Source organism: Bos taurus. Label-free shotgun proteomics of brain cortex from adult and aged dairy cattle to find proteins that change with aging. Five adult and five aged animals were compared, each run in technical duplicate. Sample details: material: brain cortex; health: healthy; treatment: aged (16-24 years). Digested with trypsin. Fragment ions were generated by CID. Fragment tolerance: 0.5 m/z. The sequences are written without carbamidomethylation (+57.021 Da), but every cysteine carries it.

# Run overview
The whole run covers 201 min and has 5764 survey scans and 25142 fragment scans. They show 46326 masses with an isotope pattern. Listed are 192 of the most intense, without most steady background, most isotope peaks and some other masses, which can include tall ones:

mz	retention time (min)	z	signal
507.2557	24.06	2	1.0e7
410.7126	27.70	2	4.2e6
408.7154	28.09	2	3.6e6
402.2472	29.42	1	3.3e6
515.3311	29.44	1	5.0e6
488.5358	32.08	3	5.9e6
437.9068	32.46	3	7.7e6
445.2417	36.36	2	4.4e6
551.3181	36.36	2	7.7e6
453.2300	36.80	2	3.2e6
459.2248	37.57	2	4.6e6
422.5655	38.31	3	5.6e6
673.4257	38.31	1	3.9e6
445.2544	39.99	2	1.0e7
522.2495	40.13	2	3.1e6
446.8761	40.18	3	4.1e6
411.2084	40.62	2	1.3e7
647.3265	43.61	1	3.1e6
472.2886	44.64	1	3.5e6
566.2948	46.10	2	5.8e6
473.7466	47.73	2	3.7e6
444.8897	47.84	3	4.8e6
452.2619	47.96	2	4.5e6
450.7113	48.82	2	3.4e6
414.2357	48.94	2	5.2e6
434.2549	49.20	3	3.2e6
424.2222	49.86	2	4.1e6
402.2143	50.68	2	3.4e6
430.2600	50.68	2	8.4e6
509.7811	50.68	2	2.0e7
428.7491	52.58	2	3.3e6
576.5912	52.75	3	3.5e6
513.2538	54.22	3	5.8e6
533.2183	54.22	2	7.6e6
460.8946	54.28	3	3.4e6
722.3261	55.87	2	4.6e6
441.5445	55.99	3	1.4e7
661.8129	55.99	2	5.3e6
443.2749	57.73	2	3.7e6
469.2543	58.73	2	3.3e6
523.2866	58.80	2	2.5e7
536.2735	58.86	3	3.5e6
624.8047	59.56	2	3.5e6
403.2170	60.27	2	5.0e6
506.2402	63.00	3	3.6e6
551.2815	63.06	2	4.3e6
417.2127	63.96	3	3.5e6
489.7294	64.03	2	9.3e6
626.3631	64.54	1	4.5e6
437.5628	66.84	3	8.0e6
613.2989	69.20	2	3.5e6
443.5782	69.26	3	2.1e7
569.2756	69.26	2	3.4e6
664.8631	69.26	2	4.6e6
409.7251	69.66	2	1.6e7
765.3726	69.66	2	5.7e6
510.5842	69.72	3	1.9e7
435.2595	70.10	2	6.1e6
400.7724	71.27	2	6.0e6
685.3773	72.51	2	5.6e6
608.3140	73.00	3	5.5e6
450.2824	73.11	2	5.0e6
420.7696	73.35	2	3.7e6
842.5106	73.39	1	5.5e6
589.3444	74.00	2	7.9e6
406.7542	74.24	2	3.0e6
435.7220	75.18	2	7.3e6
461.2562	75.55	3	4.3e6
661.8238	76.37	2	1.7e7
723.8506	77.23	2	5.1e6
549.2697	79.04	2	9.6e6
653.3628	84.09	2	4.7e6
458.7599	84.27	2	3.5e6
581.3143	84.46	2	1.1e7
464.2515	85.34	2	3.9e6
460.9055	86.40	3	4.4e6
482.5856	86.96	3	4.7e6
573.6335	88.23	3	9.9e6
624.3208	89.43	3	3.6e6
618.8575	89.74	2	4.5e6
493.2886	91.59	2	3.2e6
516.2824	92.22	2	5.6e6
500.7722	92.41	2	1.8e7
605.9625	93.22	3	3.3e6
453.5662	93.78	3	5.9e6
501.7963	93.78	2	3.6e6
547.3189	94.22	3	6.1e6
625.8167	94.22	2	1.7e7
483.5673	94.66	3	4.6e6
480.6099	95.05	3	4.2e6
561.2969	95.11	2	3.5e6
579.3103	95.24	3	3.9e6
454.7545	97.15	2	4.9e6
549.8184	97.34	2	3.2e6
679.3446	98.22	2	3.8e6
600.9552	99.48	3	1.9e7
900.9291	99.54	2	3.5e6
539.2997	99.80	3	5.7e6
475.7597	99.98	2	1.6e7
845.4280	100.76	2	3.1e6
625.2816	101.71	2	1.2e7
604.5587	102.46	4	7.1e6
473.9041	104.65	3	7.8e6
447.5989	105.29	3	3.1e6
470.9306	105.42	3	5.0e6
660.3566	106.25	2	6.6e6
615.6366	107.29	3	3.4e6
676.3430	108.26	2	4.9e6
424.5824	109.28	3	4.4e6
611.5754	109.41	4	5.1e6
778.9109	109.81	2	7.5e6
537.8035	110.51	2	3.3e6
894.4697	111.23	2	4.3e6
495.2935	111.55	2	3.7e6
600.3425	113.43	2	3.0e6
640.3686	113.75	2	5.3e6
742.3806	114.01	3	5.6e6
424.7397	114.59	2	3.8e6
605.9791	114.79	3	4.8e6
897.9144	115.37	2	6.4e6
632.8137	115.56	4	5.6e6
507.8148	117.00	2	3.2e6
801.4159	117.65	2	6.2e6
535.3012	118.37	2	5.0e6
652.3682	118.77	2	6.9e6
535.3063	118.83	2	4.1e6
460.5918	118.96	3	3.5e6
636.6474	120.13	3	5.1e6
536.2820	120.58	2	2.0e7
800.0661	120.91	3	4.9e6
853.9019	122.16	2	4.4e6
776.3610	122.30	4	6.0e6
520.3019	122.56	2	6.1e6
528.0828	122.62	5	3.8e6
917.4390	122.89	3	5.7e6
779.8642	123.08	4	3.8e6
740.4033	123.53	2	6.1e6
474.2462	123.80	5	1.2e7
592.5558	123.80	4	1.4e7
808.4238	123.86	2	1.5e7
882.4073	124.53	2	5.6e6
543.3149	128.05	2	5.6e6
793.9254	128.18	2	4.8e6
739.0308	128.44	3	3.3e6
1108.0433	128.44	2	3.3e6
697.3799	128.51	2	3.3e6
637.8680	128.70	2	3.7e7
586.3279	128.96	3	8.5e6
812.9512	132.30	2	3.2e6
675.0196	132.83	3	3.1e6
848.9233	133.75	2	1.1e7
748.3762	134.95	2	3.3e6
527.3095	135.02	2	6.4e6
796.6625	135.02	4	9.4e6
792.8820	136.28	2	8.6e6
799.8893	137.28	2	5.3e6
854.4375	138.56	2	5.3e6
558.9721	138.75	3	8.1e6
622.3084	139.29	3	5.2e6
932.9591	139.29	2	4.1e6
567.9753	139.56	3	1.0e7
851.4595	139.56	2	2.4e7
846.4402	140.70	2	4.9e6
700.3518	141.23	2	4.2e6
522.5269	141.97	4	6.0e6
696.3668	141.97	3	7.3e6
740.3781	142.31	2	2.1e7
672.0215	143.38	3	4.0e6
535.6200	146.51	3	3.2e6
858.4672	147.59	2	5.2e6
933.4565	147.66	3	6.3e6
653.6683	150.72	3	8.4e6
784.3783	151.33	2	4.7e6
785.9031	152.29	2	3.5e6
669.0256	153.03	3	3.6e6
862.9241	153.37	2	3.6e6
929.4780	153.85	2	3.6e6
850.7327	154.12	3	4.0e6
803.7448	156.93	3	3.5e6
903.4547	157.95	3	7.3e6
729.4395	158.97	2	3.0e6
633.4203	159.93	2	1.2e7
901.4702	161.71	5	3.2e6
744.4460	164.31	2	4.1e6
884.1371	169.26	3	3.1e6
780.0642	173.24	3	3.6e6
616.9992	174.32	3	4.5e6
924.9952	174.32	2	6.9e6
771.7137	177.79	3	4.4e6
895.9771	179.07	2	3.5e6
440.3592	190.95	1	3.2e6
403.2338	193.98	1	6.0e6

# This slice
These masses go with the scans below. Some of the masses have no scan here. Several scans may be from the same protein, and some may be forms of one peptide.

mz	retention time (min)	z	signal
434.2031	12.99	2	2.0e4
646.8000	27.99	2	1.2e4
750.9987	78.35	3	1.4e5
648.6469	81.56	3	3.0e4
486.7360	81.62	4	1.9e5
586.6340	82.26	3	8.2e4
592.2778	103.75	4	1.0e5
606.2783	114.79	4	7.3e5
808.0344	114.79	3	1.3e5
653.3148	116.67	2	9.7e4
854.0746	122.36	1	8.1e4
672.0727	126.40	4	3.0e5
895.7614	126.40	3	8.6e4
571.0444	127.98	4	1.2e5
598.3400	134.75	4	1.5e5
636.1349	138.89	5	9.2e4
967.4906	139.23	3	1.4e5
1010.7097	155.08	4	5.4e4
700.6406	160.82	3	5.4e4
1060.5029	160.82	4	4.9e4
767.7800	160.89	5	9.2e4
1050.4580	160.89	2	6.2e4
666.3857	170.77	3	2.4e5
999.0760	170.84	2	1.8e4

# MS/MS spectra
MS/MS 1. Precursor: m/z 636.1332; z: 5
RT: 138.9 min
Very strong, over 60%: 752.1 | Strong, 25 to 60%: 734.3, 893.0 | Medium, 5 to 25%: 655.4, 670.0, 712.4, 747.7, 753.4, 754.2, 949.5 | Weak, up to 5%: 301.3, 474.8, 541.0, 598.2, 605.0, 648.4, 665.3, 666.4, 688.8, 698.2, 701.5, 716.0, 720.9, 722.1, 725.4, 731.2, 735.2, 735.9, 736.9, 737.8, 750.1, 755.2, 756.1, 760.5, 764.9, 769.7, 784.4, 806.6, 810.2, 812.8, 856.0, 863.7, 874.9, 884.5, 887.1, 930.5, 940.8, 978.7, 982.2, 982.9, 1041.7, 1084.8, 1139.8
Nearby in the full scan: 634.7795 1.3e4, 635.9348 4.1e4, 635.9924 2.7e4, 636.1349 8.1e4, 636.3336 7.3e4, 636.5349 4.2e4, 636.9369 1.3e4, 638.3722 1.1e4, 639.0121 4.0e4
Annotation: 982.2 y17++, 893.0 y23+++, 949.5 y25+++ +GI, 598.2 b7+, 874.9 y15-H2O++
Candidates, best first:
  TAASGIPYHSEVPVSLKEAICEVALDYKK picked at isotope +1, probability 0.50
  DGKPRAMAVTRSASSTSSGSNSNVLVPVSWK, probability 0.30
  anything else, probability 0.20
The evidence is split between these peptides.

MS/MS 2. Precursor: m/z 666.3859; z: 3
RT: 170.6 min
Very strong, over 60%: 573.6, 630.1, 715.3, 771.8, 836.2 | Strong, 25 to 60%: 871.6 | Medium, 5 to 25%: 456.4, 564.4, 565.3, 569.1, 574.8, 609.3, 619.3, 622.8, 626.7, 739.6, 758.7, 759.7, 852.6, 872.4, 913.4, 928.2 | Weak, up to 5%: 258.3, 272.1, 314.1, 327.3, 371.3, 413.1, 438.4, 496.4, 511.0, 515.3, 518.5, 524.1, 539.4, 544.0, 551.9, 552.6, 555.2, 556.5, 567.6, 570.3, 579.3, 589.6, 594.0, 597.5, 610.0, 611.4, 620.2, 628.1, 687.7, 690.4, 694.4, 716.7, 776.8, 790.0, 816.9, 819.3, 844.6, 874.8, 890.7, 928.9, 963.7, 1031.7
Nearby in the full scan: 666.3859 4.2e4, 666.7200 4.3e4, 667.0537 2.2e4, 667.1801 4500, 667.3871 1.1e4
Annotation: 272.1 y2+ +PR, 573.6 y9++, 630.1 y10++ +L, 715.3 y12++ +VA, 771.8 y13++ +L, 836.2 y14++ +E, 871.6 y15++ +A, 928.2 y16++ +L, 619.3 y16+++, 963.7 y17++ +A, 327.3 b4+, 456.4 b5+ +E, 739.6 b8+ +LVA, 852.6 b9+ +L
Candidates, best first:
  AALAELVALPCLFSLRPR, probability 0.99

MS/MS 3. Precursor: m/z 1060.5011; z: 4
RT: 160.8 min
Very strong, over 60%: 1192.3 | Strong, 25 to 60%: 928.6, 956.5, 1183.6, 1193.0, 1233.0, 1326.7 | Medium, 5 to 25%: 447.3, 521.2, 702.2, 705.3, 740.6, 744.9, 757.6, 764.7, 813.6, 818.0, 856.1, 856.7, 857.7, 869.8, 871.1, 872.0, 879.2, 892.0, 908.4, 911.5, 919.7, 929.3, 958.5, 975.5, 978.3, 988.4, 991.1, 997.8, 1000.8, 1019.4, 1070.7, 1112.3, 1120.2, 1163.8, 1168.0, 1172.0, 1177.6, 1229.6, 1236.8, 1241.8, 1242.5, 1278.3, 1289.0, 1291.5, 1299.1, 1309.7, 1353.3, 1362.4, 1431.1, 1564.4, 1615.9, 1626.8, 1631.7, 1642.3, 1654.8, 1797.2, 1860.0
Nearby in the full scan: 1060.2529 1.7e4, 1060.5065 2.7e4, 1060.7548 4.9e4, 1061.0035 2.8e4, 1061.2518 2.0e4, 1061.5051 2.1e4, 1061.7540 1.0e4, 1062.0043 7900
Annotation: 1070.7 y10+, 818.0 y15++, 1120.2 y20++, 1192.3 y22++ +GS, 1241.8 y23++ +V, 1326.7 y25++ +GL, 1362.4 y26++ +A, 929.3 b18++, 1172.0 b23++, 1229.6 b24++ +D, 1353.3 y26-H2O++, 1163.8 y21++ or b23-NH3++, 1233.0 y23-H2O++ or y23-NH3++, 1626.8 b16-H2O+ or b31-H2O++
Candidates, best first:
  ISEGTAQTYSHLN[+0.9840]IAGLVGSIDNDFCGTDMTIGTDSALHR, probability 0.30
  ISEGTAQTYSHLNIAGLVGSIDN[+0.9840]DFCGTDMTIGTDSALHR, probability 0.20
  ISEGTAQ[+0.9840]TYSHLNIAGLVGSIDNDFCGTDMTIGTDSALHR, probability 0.20
  ISEGTAQTYSHLNIAGLVGSIDNDFCGTDMTIGTDSALHR picked at isotope +1, probability 0.10
  anything else, probability 0.20

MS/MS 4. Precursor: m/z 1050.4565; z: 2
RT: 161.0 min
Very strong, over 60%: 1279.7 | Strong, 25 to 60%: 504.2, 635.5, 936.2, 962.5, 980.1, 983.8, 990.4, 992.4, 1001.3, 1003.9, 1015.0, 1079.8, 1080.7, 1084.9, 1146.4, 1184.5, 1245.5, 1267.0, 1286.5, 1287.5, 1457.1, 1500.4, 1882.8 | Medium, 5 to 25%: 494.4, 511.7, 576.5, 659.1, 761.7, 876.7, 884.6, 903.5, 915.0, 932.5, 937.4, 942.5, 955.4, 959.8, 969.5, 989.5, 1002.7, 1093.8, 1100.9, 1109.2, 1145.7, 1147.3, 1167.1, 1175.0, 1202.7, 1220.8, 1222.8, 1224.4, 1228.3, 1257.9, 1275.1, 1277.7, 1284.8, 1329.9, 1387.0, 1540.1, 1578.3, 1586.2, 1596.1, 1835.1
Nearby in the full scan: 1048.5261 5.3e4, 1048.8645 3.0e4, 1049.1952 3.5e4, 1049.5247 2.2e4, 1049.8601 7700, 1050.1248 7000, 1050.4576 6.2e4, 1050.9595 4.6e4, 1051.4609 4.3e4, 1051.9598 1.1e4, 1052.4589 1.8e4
Annotation: 504.2 y5+, 635.5 y6+ +M, 962.5 y9+ +NNV, 1279.7 y11+ +WM, 1882.8 b16+, 989.5 b8-H2O+, 990.4 b8-NH3+
Candidates, best first:
  SVNEMMEWMNNVMSAQAK, probability 0.90

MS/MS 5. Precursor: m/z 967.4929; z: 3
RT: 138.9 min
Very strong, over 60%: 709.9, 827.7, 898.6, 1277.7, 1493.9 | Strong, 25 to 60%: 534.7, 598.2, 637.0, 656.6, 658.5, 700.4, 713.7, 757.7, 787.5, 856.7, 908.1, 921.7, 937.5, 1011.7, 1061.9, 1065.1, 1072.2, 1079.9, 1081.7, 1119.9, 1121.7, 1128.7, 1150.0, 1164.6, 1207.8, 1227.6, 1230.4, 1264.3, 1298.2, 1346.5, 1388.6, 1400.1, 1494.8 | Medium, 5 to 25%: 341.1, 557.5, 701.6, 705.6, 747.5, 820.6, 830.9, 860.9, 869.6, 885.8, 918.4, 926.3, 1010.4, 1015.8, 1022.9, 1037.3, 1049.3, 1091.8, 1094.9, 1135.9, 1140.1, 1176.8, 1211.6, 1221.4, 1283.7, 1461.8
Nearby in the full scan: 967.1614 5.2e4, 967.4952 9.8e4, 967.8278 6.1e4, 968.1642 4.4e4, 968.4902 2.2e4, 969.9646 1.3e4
Annotation: 658.5 y8+, 856.7 y10+ +VV, 1128.7 y22++, 1164.6 y23++ +A, 1207.8 y24++ +S, 1264.3 y25++ +I, 1022.9 b19++, 1072.2 b20++ +V, 1121.7 b21++ +V, 1150.0 b22++ +G, 918.4 b9-NH3+, 1176.8 b23-H2O++, 937.5 b17++ or y11-H2O+
Candidates, best first:
  VSDAISAQYPVVDHEFDAVVVGAGGAGLR picked at isotope +1, probability 0.75
  VSDAISAQ[+0.9840]YPVVDHEFDAVVVGAGGAGLR, probability 0.10
  anything else, probability 0.15

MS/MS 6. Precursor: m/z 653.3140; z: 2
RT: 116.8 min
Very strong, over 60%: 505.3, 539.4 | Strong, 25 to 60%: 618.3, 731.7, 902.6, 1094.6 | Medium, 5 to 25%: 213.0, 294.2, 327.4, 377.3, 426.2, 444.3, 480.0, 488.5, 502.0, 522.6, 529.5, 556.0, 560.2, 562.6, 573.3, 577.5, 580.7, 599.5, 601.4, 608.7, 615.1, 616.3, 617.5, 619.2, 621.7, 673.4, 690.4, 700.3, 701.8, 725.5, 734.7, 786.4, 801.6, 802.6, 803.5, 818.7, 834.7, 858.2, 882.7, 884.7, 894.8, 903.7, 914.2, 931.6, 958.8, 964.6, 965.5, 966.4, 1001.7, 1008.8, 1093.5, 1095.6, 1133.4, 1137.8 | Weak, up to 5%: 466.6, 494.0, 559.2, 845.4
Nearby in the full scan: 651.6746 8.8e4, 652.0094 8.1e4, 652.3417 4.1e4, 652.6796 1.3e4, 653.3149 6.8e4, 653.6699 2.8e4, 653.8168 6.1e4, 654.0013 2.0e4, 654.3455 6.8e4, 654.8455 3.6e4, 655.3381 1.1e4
Annotation: 294.2 y2+ +FK, 801.6 y6+, 964.6 y7+ +Y, 1093.5 y8+ +E, 213.0 b2+ +LV, 505.3 b4+ +EY
Candidates, best first:
  LVEYFCAEFK, probability 0.90

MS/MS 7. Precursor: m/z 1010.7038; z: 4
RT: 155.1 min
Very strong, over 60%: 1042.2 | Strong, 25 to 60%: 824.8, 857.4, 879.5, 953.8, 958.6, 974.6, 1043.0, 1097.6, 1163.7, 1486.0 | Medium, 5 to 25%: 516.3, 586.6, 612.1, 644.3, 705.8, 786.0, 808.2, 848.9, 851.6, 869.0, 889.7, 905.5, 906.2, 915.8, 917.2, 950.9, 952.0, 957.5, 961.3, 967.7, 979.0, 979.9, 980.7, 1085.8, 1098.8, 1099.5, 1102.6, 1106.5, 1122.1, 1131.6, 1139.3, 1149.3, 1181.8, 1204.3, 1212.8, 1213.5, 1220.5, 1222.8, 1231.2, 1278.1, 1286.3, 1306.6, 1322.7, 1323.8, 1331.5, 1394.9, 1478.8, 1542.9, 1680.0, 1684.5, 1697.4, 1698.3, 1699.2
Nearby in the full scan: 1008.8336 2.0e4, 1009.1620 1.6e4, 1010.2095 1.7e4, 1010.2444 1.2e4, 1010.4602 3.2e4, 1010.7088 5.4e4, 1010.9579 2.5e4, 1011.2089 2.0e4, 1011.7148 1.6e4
Annotation: 516.3 y4+, 644.3 y6+ +GA, 1322.7 y12+, 1486.0 y13+ +Y, 1042.2 y19++, 1163.7 y21++ +N[+0.9840]Q, 612.1 b11++, 857.4 b15++, 979.0 b17++ +N[+0.9840]Q, 905.5 y8-NH3+, 1306.6 b12-NH3+, 1106.5 y20++ or y29+++
Candidates, best first:
  GQSSFSKEELETCMVN[+0.9840]QAPGCPDYSILSFMGAFHGR picked at isotope +1, probability 0.45
  GQSSFSKEELETCMVNQ[+0.9840]APGCPDYSILSFMGAFHGR picked at isotope +1, probability 0.40
  anything else, probability 0.15

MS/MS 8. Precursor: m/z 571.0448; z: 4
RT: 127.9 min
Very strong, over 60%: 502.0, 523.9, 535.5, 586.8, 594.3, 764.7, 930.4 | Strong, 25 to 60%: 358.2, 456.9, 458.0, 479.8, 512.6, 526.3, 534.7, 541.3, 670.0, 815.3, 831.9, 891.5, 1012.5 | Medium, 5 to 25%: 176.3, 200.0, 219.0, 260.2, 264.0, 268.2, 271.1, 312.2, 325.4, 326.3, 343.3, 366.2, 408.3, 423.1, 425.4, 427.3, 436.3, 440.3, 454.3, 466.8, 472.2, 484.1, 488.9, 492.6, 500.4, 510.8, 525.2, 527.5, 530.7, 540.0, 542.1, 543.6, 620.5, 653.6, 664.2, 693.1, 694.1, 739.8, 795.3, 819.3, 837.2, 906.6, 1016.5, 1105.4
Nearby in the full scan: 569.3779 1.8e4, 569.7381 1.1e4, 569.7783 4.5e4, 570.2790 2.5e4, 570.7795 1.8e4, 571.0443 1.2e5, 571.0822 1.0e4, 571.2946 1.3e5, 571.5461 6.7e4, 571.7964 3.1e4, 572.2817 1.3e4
Annotation: no ion series assigned
Candidates, best first: unassigned

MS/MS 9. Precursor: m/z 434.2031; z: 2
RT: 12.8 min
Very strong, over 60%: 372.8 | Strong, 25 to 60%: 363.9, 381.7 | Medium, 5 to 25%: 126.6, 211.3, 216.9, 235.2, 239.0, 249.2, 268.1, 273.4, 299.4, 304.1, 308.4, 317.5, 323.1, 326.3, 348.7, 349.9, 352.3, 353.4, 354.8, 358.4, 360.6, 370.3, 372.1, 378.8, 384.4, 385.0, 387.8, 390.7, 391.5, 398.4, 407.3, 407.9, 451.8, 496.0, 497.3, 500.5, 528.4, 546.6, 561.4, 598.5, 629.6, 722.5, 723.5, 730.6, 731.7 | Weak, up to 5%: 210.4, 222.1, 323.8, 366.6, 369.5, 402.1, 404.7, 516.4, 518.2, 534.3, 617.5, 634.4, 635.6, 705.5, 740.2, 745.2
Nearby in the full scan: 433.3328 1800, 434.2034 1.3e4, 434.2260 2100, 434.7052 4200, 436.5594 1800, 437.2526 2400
Annotation: 235.2 y2+ +ES, 516.4 y5+ +GHS, 730.6 y7+ +TL, 239.0 b2+ +HT, 352.3 b3+ +L, 546.6 b5+ +GH, 317.5 b6++ +S, 381.7 b7++ +E, 391.5 b4-H2O+, 528.4 b5-H2O+, 372.8 b7-H2O++, 211.3 a2+
Candidates, best first:
  HTLGHSES, probability 0.98

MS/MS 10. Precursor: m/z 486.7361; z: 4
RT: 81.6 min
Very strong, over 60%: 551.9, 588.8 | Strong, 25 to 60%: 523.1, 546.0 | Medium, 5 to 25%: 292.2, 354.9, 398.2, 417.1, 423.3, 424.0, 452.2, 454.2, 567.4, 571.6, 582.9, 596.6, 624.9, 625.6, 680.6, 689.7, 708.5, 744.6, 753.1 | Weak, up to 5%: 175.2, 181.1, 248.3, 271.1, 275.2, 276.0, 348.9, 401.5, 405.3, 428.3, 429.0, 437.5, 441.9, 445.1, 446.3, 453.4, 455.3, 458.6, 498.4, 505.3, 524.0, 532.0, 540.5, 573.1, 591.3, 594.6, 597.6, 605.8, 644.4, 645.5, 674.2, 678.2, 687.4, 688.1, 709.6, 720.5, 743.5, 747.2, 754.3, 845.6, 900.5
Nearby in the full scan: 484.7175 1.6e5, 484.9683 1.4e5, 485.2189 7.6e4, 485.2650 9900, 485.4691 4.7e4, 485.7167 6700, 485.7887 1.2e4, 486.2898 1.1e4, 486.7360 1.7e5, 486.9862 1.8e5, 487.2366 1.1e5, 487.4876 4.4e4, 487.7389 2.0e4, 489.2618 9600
Annotation: 175.2 y1+ +R, 571.6 y5+, 708.5 y6+ +H, 845.6 y7+ +H, 423.3 y7++, 523.1 y9++ +AQ, 596.6 y10++ +F, 398.2 y10+++, 624.9 y11++ +G, 417.1 y11+++, 689.7 y12++ +E, 551.9 y14+++ +CD, 292.2 b2+ +YQ, 452.2 b3+ +C, 567.4 b4+ +D, 753.1 b6+ +EG, 900.5 b7+ +F, 680.6 y12-H2O++, 454.2 y12-H2O+++ or y4-H2O+, 709.6 y6+ isotope, 754.3 b6+ isotope
Candidates, best first:
  YQCDEGFAQHHVAIIR, probability 0.99

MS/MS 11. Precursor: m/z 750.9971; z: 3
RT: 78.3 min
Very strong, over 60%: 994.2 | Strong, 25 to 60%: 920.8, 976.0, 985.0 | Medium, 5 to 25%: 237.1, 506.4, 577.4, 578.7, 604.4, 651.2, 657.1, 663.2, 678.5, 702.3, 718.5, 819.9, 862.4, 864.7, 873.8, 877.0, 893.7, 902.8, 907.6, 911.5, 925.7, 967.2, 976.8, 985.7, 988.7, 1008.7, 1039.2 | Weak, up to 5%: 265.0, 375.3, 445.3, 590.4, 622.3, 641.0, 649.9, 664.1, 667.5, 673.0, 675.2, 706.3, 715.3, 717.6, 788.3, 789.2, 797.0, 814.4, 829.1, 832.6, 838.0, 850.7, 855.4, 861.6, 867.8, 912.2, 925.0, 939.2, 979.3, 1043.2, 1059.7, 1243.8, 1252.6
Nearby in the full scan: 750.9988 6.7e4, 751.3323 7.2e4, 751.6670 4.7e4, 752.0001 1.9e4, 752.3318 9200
Annotation: 375.3 y3+ +VTR, 506.4 y4+ +M, 577.4 y5+ +A, 678.5 y6+ +T, 907.6 y9+ +GDG, 1008.7 y10+ +T, 667.5 y13++ +HTS, 797.0 y16++ +TSA, 877.0 y17++ +C, 920.8 y18++ +S, 994.2 y19++ +F, 622.3 b11++, 673.0 b12++ +T, 838.0 b16++, 1039.2 b20++, 718.5 y7-NH3+, 832.6 y8-H2O+, 911.5 y18-H2O++, 985.0 y19-H2O++, 237.1 a2+
Candidates, best first:
  TYFSCTSAHTSTGDGTAMVTR, probability 0.99

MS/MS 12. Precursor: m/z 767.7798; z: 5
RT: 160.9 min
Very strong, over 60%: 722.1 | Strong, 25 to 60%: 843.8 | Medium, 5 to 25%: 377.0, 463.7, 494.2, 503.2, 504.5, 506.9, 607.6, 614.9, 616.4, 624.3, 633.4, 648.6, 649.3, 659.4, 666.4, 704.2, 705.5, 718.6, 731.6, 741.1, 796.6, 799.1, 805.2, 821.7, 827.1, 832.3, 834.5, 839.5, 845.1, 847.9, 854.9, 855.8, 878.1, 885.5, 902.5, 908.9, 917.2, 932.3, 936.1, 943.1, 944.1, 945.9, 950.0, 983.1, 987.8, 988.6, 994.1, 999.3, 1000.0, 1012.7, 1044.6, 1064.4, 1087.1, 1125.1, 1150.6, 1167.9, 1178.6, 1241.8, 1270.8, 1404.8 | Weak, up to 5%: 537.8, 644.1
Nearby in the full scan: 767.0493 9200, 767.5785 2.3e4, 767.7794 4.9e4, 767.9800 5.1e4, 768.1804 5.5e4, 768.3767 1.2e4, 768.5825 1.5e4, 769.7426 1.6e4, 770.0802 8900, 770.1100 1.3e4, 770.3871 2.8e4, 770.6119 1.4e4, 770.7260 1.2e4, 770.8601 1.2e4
Annotation: 503.2 y4+, 616.4 y5+ +I, 648.6 y11++, 805.2 y14++ +EAI, 983.1 y17++ +EQV, 999.3 b8+, 821.7 b13++, 936.1 b15++ +LN[+0.9840], 1064.4 b17++ +EQ, 1270.8 b21++, 1150.6 y10-NH3+
Candidates, best first:
  NDPHLCDFIETHYLN[+0.9840]EQVEAIKELGDHITNLR, probability 0.40
  NDPHLCDFIETHYLNEQVEAIKELGDHITNLR picked at isotope +1, probability 0.35
  NDPHLCDFIETHYLNEQ[+0.9840]VEAIKELGDHITNLR, probability 0.10
  anything else, probability 0.15

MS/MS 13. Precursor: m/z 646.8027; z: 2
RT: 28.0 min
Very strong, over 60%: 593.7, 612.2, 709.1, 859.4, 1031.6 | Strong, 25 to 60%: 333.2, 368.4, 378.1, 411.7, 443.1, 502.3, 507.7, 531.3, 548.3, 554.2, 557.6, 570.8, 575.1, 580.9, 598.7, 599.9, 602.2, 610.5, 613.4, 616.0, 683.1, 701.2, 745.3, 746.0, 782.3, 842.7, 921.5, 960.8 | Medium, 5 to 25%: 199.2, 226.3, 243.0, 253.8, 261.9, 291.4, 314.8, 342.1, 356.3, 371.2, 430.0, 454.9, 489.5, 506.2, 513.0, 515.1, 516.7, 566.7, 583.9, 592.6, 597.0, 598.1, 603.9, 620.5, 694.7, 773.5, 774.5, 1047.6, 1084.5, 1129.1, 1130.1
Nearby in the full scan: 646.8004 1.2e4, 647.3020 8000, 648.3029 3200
Annotation: 502.3 y5+, 745.3 y7+ +DQ, 859.4 y8+ +N, 960.8 y9+ +T, 1031.6 y10+ +A, 261.9 b2+ +CT, 333.2 b3+ +A, 548.3 b5+ +TN, 1047.6 b10+, 531.3 b5-NH3+
Candidates, best first:
  CTATNDQGQAVK, probability 0.99

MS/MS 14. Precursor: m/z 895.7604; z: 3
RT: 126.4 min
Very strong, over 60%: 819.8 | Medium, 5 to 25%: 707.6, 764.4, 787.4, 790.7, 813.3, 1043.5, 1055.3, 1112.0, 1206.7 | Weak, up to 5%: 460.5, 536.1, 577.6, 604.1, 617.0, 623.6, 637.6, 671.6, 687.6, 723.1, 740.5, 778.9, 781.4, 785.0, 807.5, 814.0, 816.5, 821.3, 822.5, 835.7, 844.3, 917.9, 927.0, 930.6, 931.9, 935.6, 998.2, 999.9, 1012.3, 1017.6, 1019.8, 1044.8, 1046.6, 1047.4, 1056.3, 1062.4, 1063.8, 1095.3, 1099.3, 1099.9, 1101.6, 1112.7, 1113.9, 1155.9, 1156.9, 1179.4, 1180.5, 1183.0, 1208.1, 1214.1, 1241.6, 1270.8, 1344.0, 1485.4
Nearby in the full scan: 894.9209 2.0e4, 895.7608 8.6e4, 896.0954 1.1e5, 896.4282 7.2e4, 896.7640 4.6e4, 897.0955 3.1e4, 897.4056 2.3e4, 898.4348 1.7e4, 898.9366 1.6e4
Annotation: 930.6 y8+, 1043.5 y9+ +L, 1206.7 y10+ +Y, 723.1 y12++ +TH, 1112.0 y18++, 819.8 y20+++ +PH
Candidates, best first:
  NDPHLCDFIETHYLNEQVEAIK, probability 0.99

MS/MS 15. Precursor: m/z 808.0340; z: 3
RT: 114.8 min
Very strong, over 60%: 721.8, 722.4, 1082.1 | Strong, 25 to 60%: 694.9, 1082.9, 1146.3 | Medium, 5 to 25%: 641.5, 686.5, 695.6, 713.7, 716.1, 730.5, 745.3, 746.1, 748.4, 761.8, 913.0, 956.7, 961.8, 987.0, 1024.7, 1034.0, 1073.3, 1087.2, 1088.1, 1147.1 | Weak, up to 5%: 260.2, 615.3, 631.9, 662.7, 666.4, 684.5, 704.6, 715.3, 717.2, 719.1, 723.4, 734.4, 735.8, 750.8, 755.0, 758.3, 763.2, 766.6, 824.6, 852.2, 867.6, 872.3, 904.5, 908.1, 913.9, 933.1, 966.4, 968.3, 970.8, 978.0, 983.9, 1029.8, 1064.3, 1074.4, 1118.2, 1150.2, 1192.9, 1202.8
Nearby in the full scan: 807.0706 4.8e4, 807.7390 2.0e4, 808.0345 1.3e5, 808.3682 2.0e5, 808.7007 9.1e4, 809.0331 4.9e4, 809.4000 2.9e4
Annotation: 933.1 y16++, 961.8 y17++ +G, 1082.1 y20++ +PGS, 721.8 y20+++, 745.3 y21+++ +A, 1146.3 y22++ +G, 260.2 b3+ +MGA, 716.1 y20-H2O+++ or y20-NH3+++
Candidates, best first:
  MGAPGSGMAEYLFDKHTLGHSES, probability 0.90

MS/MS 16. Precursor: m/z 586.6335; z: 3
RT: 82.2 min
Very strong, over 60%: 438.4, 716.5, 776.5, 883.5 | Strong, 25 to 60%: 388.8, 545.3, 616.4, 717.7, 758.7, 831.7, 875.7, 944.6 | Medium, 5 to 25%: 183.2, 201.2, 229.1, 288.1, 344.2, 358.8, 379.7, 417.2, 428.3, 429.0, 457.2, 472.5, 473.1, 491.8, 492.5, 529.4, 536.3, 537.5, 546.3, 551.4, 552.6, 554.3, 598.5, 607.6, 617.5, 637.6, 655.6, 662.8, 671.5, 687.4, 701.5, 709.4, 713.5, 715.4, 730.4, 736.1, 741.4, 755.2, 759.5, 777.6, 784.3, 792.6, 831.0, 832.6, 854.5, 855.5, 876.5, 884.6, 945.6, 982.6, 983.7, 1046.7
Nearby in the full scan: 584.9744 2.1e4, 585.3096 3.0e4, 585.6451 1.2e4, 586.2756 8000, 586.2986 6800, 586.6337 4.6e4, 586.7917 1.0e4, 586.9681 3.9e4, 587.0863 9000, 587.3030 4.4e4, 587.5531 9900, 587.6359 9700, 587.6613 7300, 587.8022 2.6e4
Annotation: 288.1 y2+ +IR, 417.2 y3+ +E, 545.3 y4+ +Q, 616.4 y5+ +A, 776.5 y6+ +C, 388.8 y6++, 875.7 y7+ +V, 438.4 y7++, 536.3 y9++ +PV, 715.4 y12++ +DQD, 687.4 b6+, 344.2 b6++, 784.3 b7+ +P, 883.5 b8+ +V, 982.6 b9+ +V, 491.8 b9++, 607.6 b11++ +CA, 671.5 b12++ +Q, 736.1 b13++ +E, 792.6 b14++ +I, 554.3 b5-H2O+, 546.3 y4+ isotope, 617.5 y5+ isotope, 777.6 y6+ isotope, 876.5 y7+ isotope, 884.6 b8+ isotope, 983.7 b9+ isotope
Candidates, best first:
  KSLDQDPVVCAQEIR, probability 0.99

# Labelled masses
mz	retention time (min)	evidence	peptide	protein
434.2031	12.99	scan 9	HTLGHSES	FTH1
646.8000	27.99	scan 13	CTATNDQGQAVK	ICAM5
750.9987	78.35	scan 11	TYFSCTSAHTSTGDGTAMVTR	SDHA
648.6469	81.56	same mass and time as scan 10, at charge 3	YQCDEGFAQHHVAIIR	NCAN
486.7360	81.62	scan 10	YQCDEGFAQHHVAIIR	NCAN
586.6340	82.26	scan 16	KSLDQDPVVCAQEIR	HSPH1
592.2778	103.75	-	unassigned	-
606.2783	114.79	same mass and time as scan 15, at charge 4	MGAPGSGMAEYLFDKHTLGHSES	FTH1
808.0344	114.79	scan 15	MGAPGSGMAEYLFDKHTLGHSES	FTH1
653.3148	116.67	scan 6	LVEYFCAEFK	HSPH1
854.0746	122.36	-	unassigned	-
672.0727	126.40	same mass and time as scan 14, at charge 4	NDPHLCDFIETHYLNEQVEAIK	FTH1
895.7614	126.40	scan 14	NDPHLCDFIETHYLNEQVEAIK	FTH1
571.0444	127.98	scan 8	unassigned	-
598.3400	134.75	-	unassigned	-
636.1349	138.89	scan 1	TAASGIPYHSEVPVSLKEAICEVALDYKK picked at isotope +1 (only a guess)	SPTBN1, if the peptide is right
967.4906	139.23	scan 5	VSDAISAQYPVVDHEFDAVVVGAGGAGLR picked at isotope +1 (modification uncertain)	SDHA
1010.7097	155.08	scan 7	GQSSFSKEELETCMVN[+0.9840]QAPGCPDYSILSFMGAFHGR picked at isotope +1 (uncertain)	ABAT
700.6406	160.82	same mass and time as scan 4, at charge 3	SVNEMMEWMNNVMSAQAK	HSPH1
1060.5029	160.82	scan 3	ISEGTAQTYSHLN[+0.9840]IAGLVGSIDNDFCGTDMTIGTDSALHR (only a guess)	PFKL, if the peptide is right
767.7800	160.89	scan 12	NDPHLCDFIETHYLN[+0.9840]EQVEAIKELGDHITNLR (only a guess)	FTH1, if the peptide is right
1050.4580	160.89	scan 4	SVNEMMEWMNNVMSAQAK	HSPH1
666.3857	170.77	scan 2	AALAELVALPCLFSLRPR	NCAN
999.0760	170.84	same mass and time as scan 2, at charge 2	AALAELVALPCLFSLRPR	NCAN

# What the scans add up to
- Scans 2 and 10: 2 peptides of Neurocan core protein (NCAN, F1N2Y8). These scans cover residues 52-69 and 1268-1283 of its 1347 residues.
- Scans 4, 6 and 16: 3 peptides of Heat shock protein 105 kDa (HSPH1, Q0IIM3). These scans cover residues 240-249 and 755-787 of its 859 residues.
- Scans 5 and 11: 2 peptides of Succinate dehydrogenase [ubiquinone] flavoprotein subunit, mitochondrial (SDHA, P31039). These scans cover residues 48-76 and 263-283 of its 665 residues.
- Scans 9, 14 and 15: 3 peptides of Ferritin heavy chain (FTH1, O46414). These scans cover residues 126-147 and 159-181 of its 181 residues. Scan 12 may belong here too.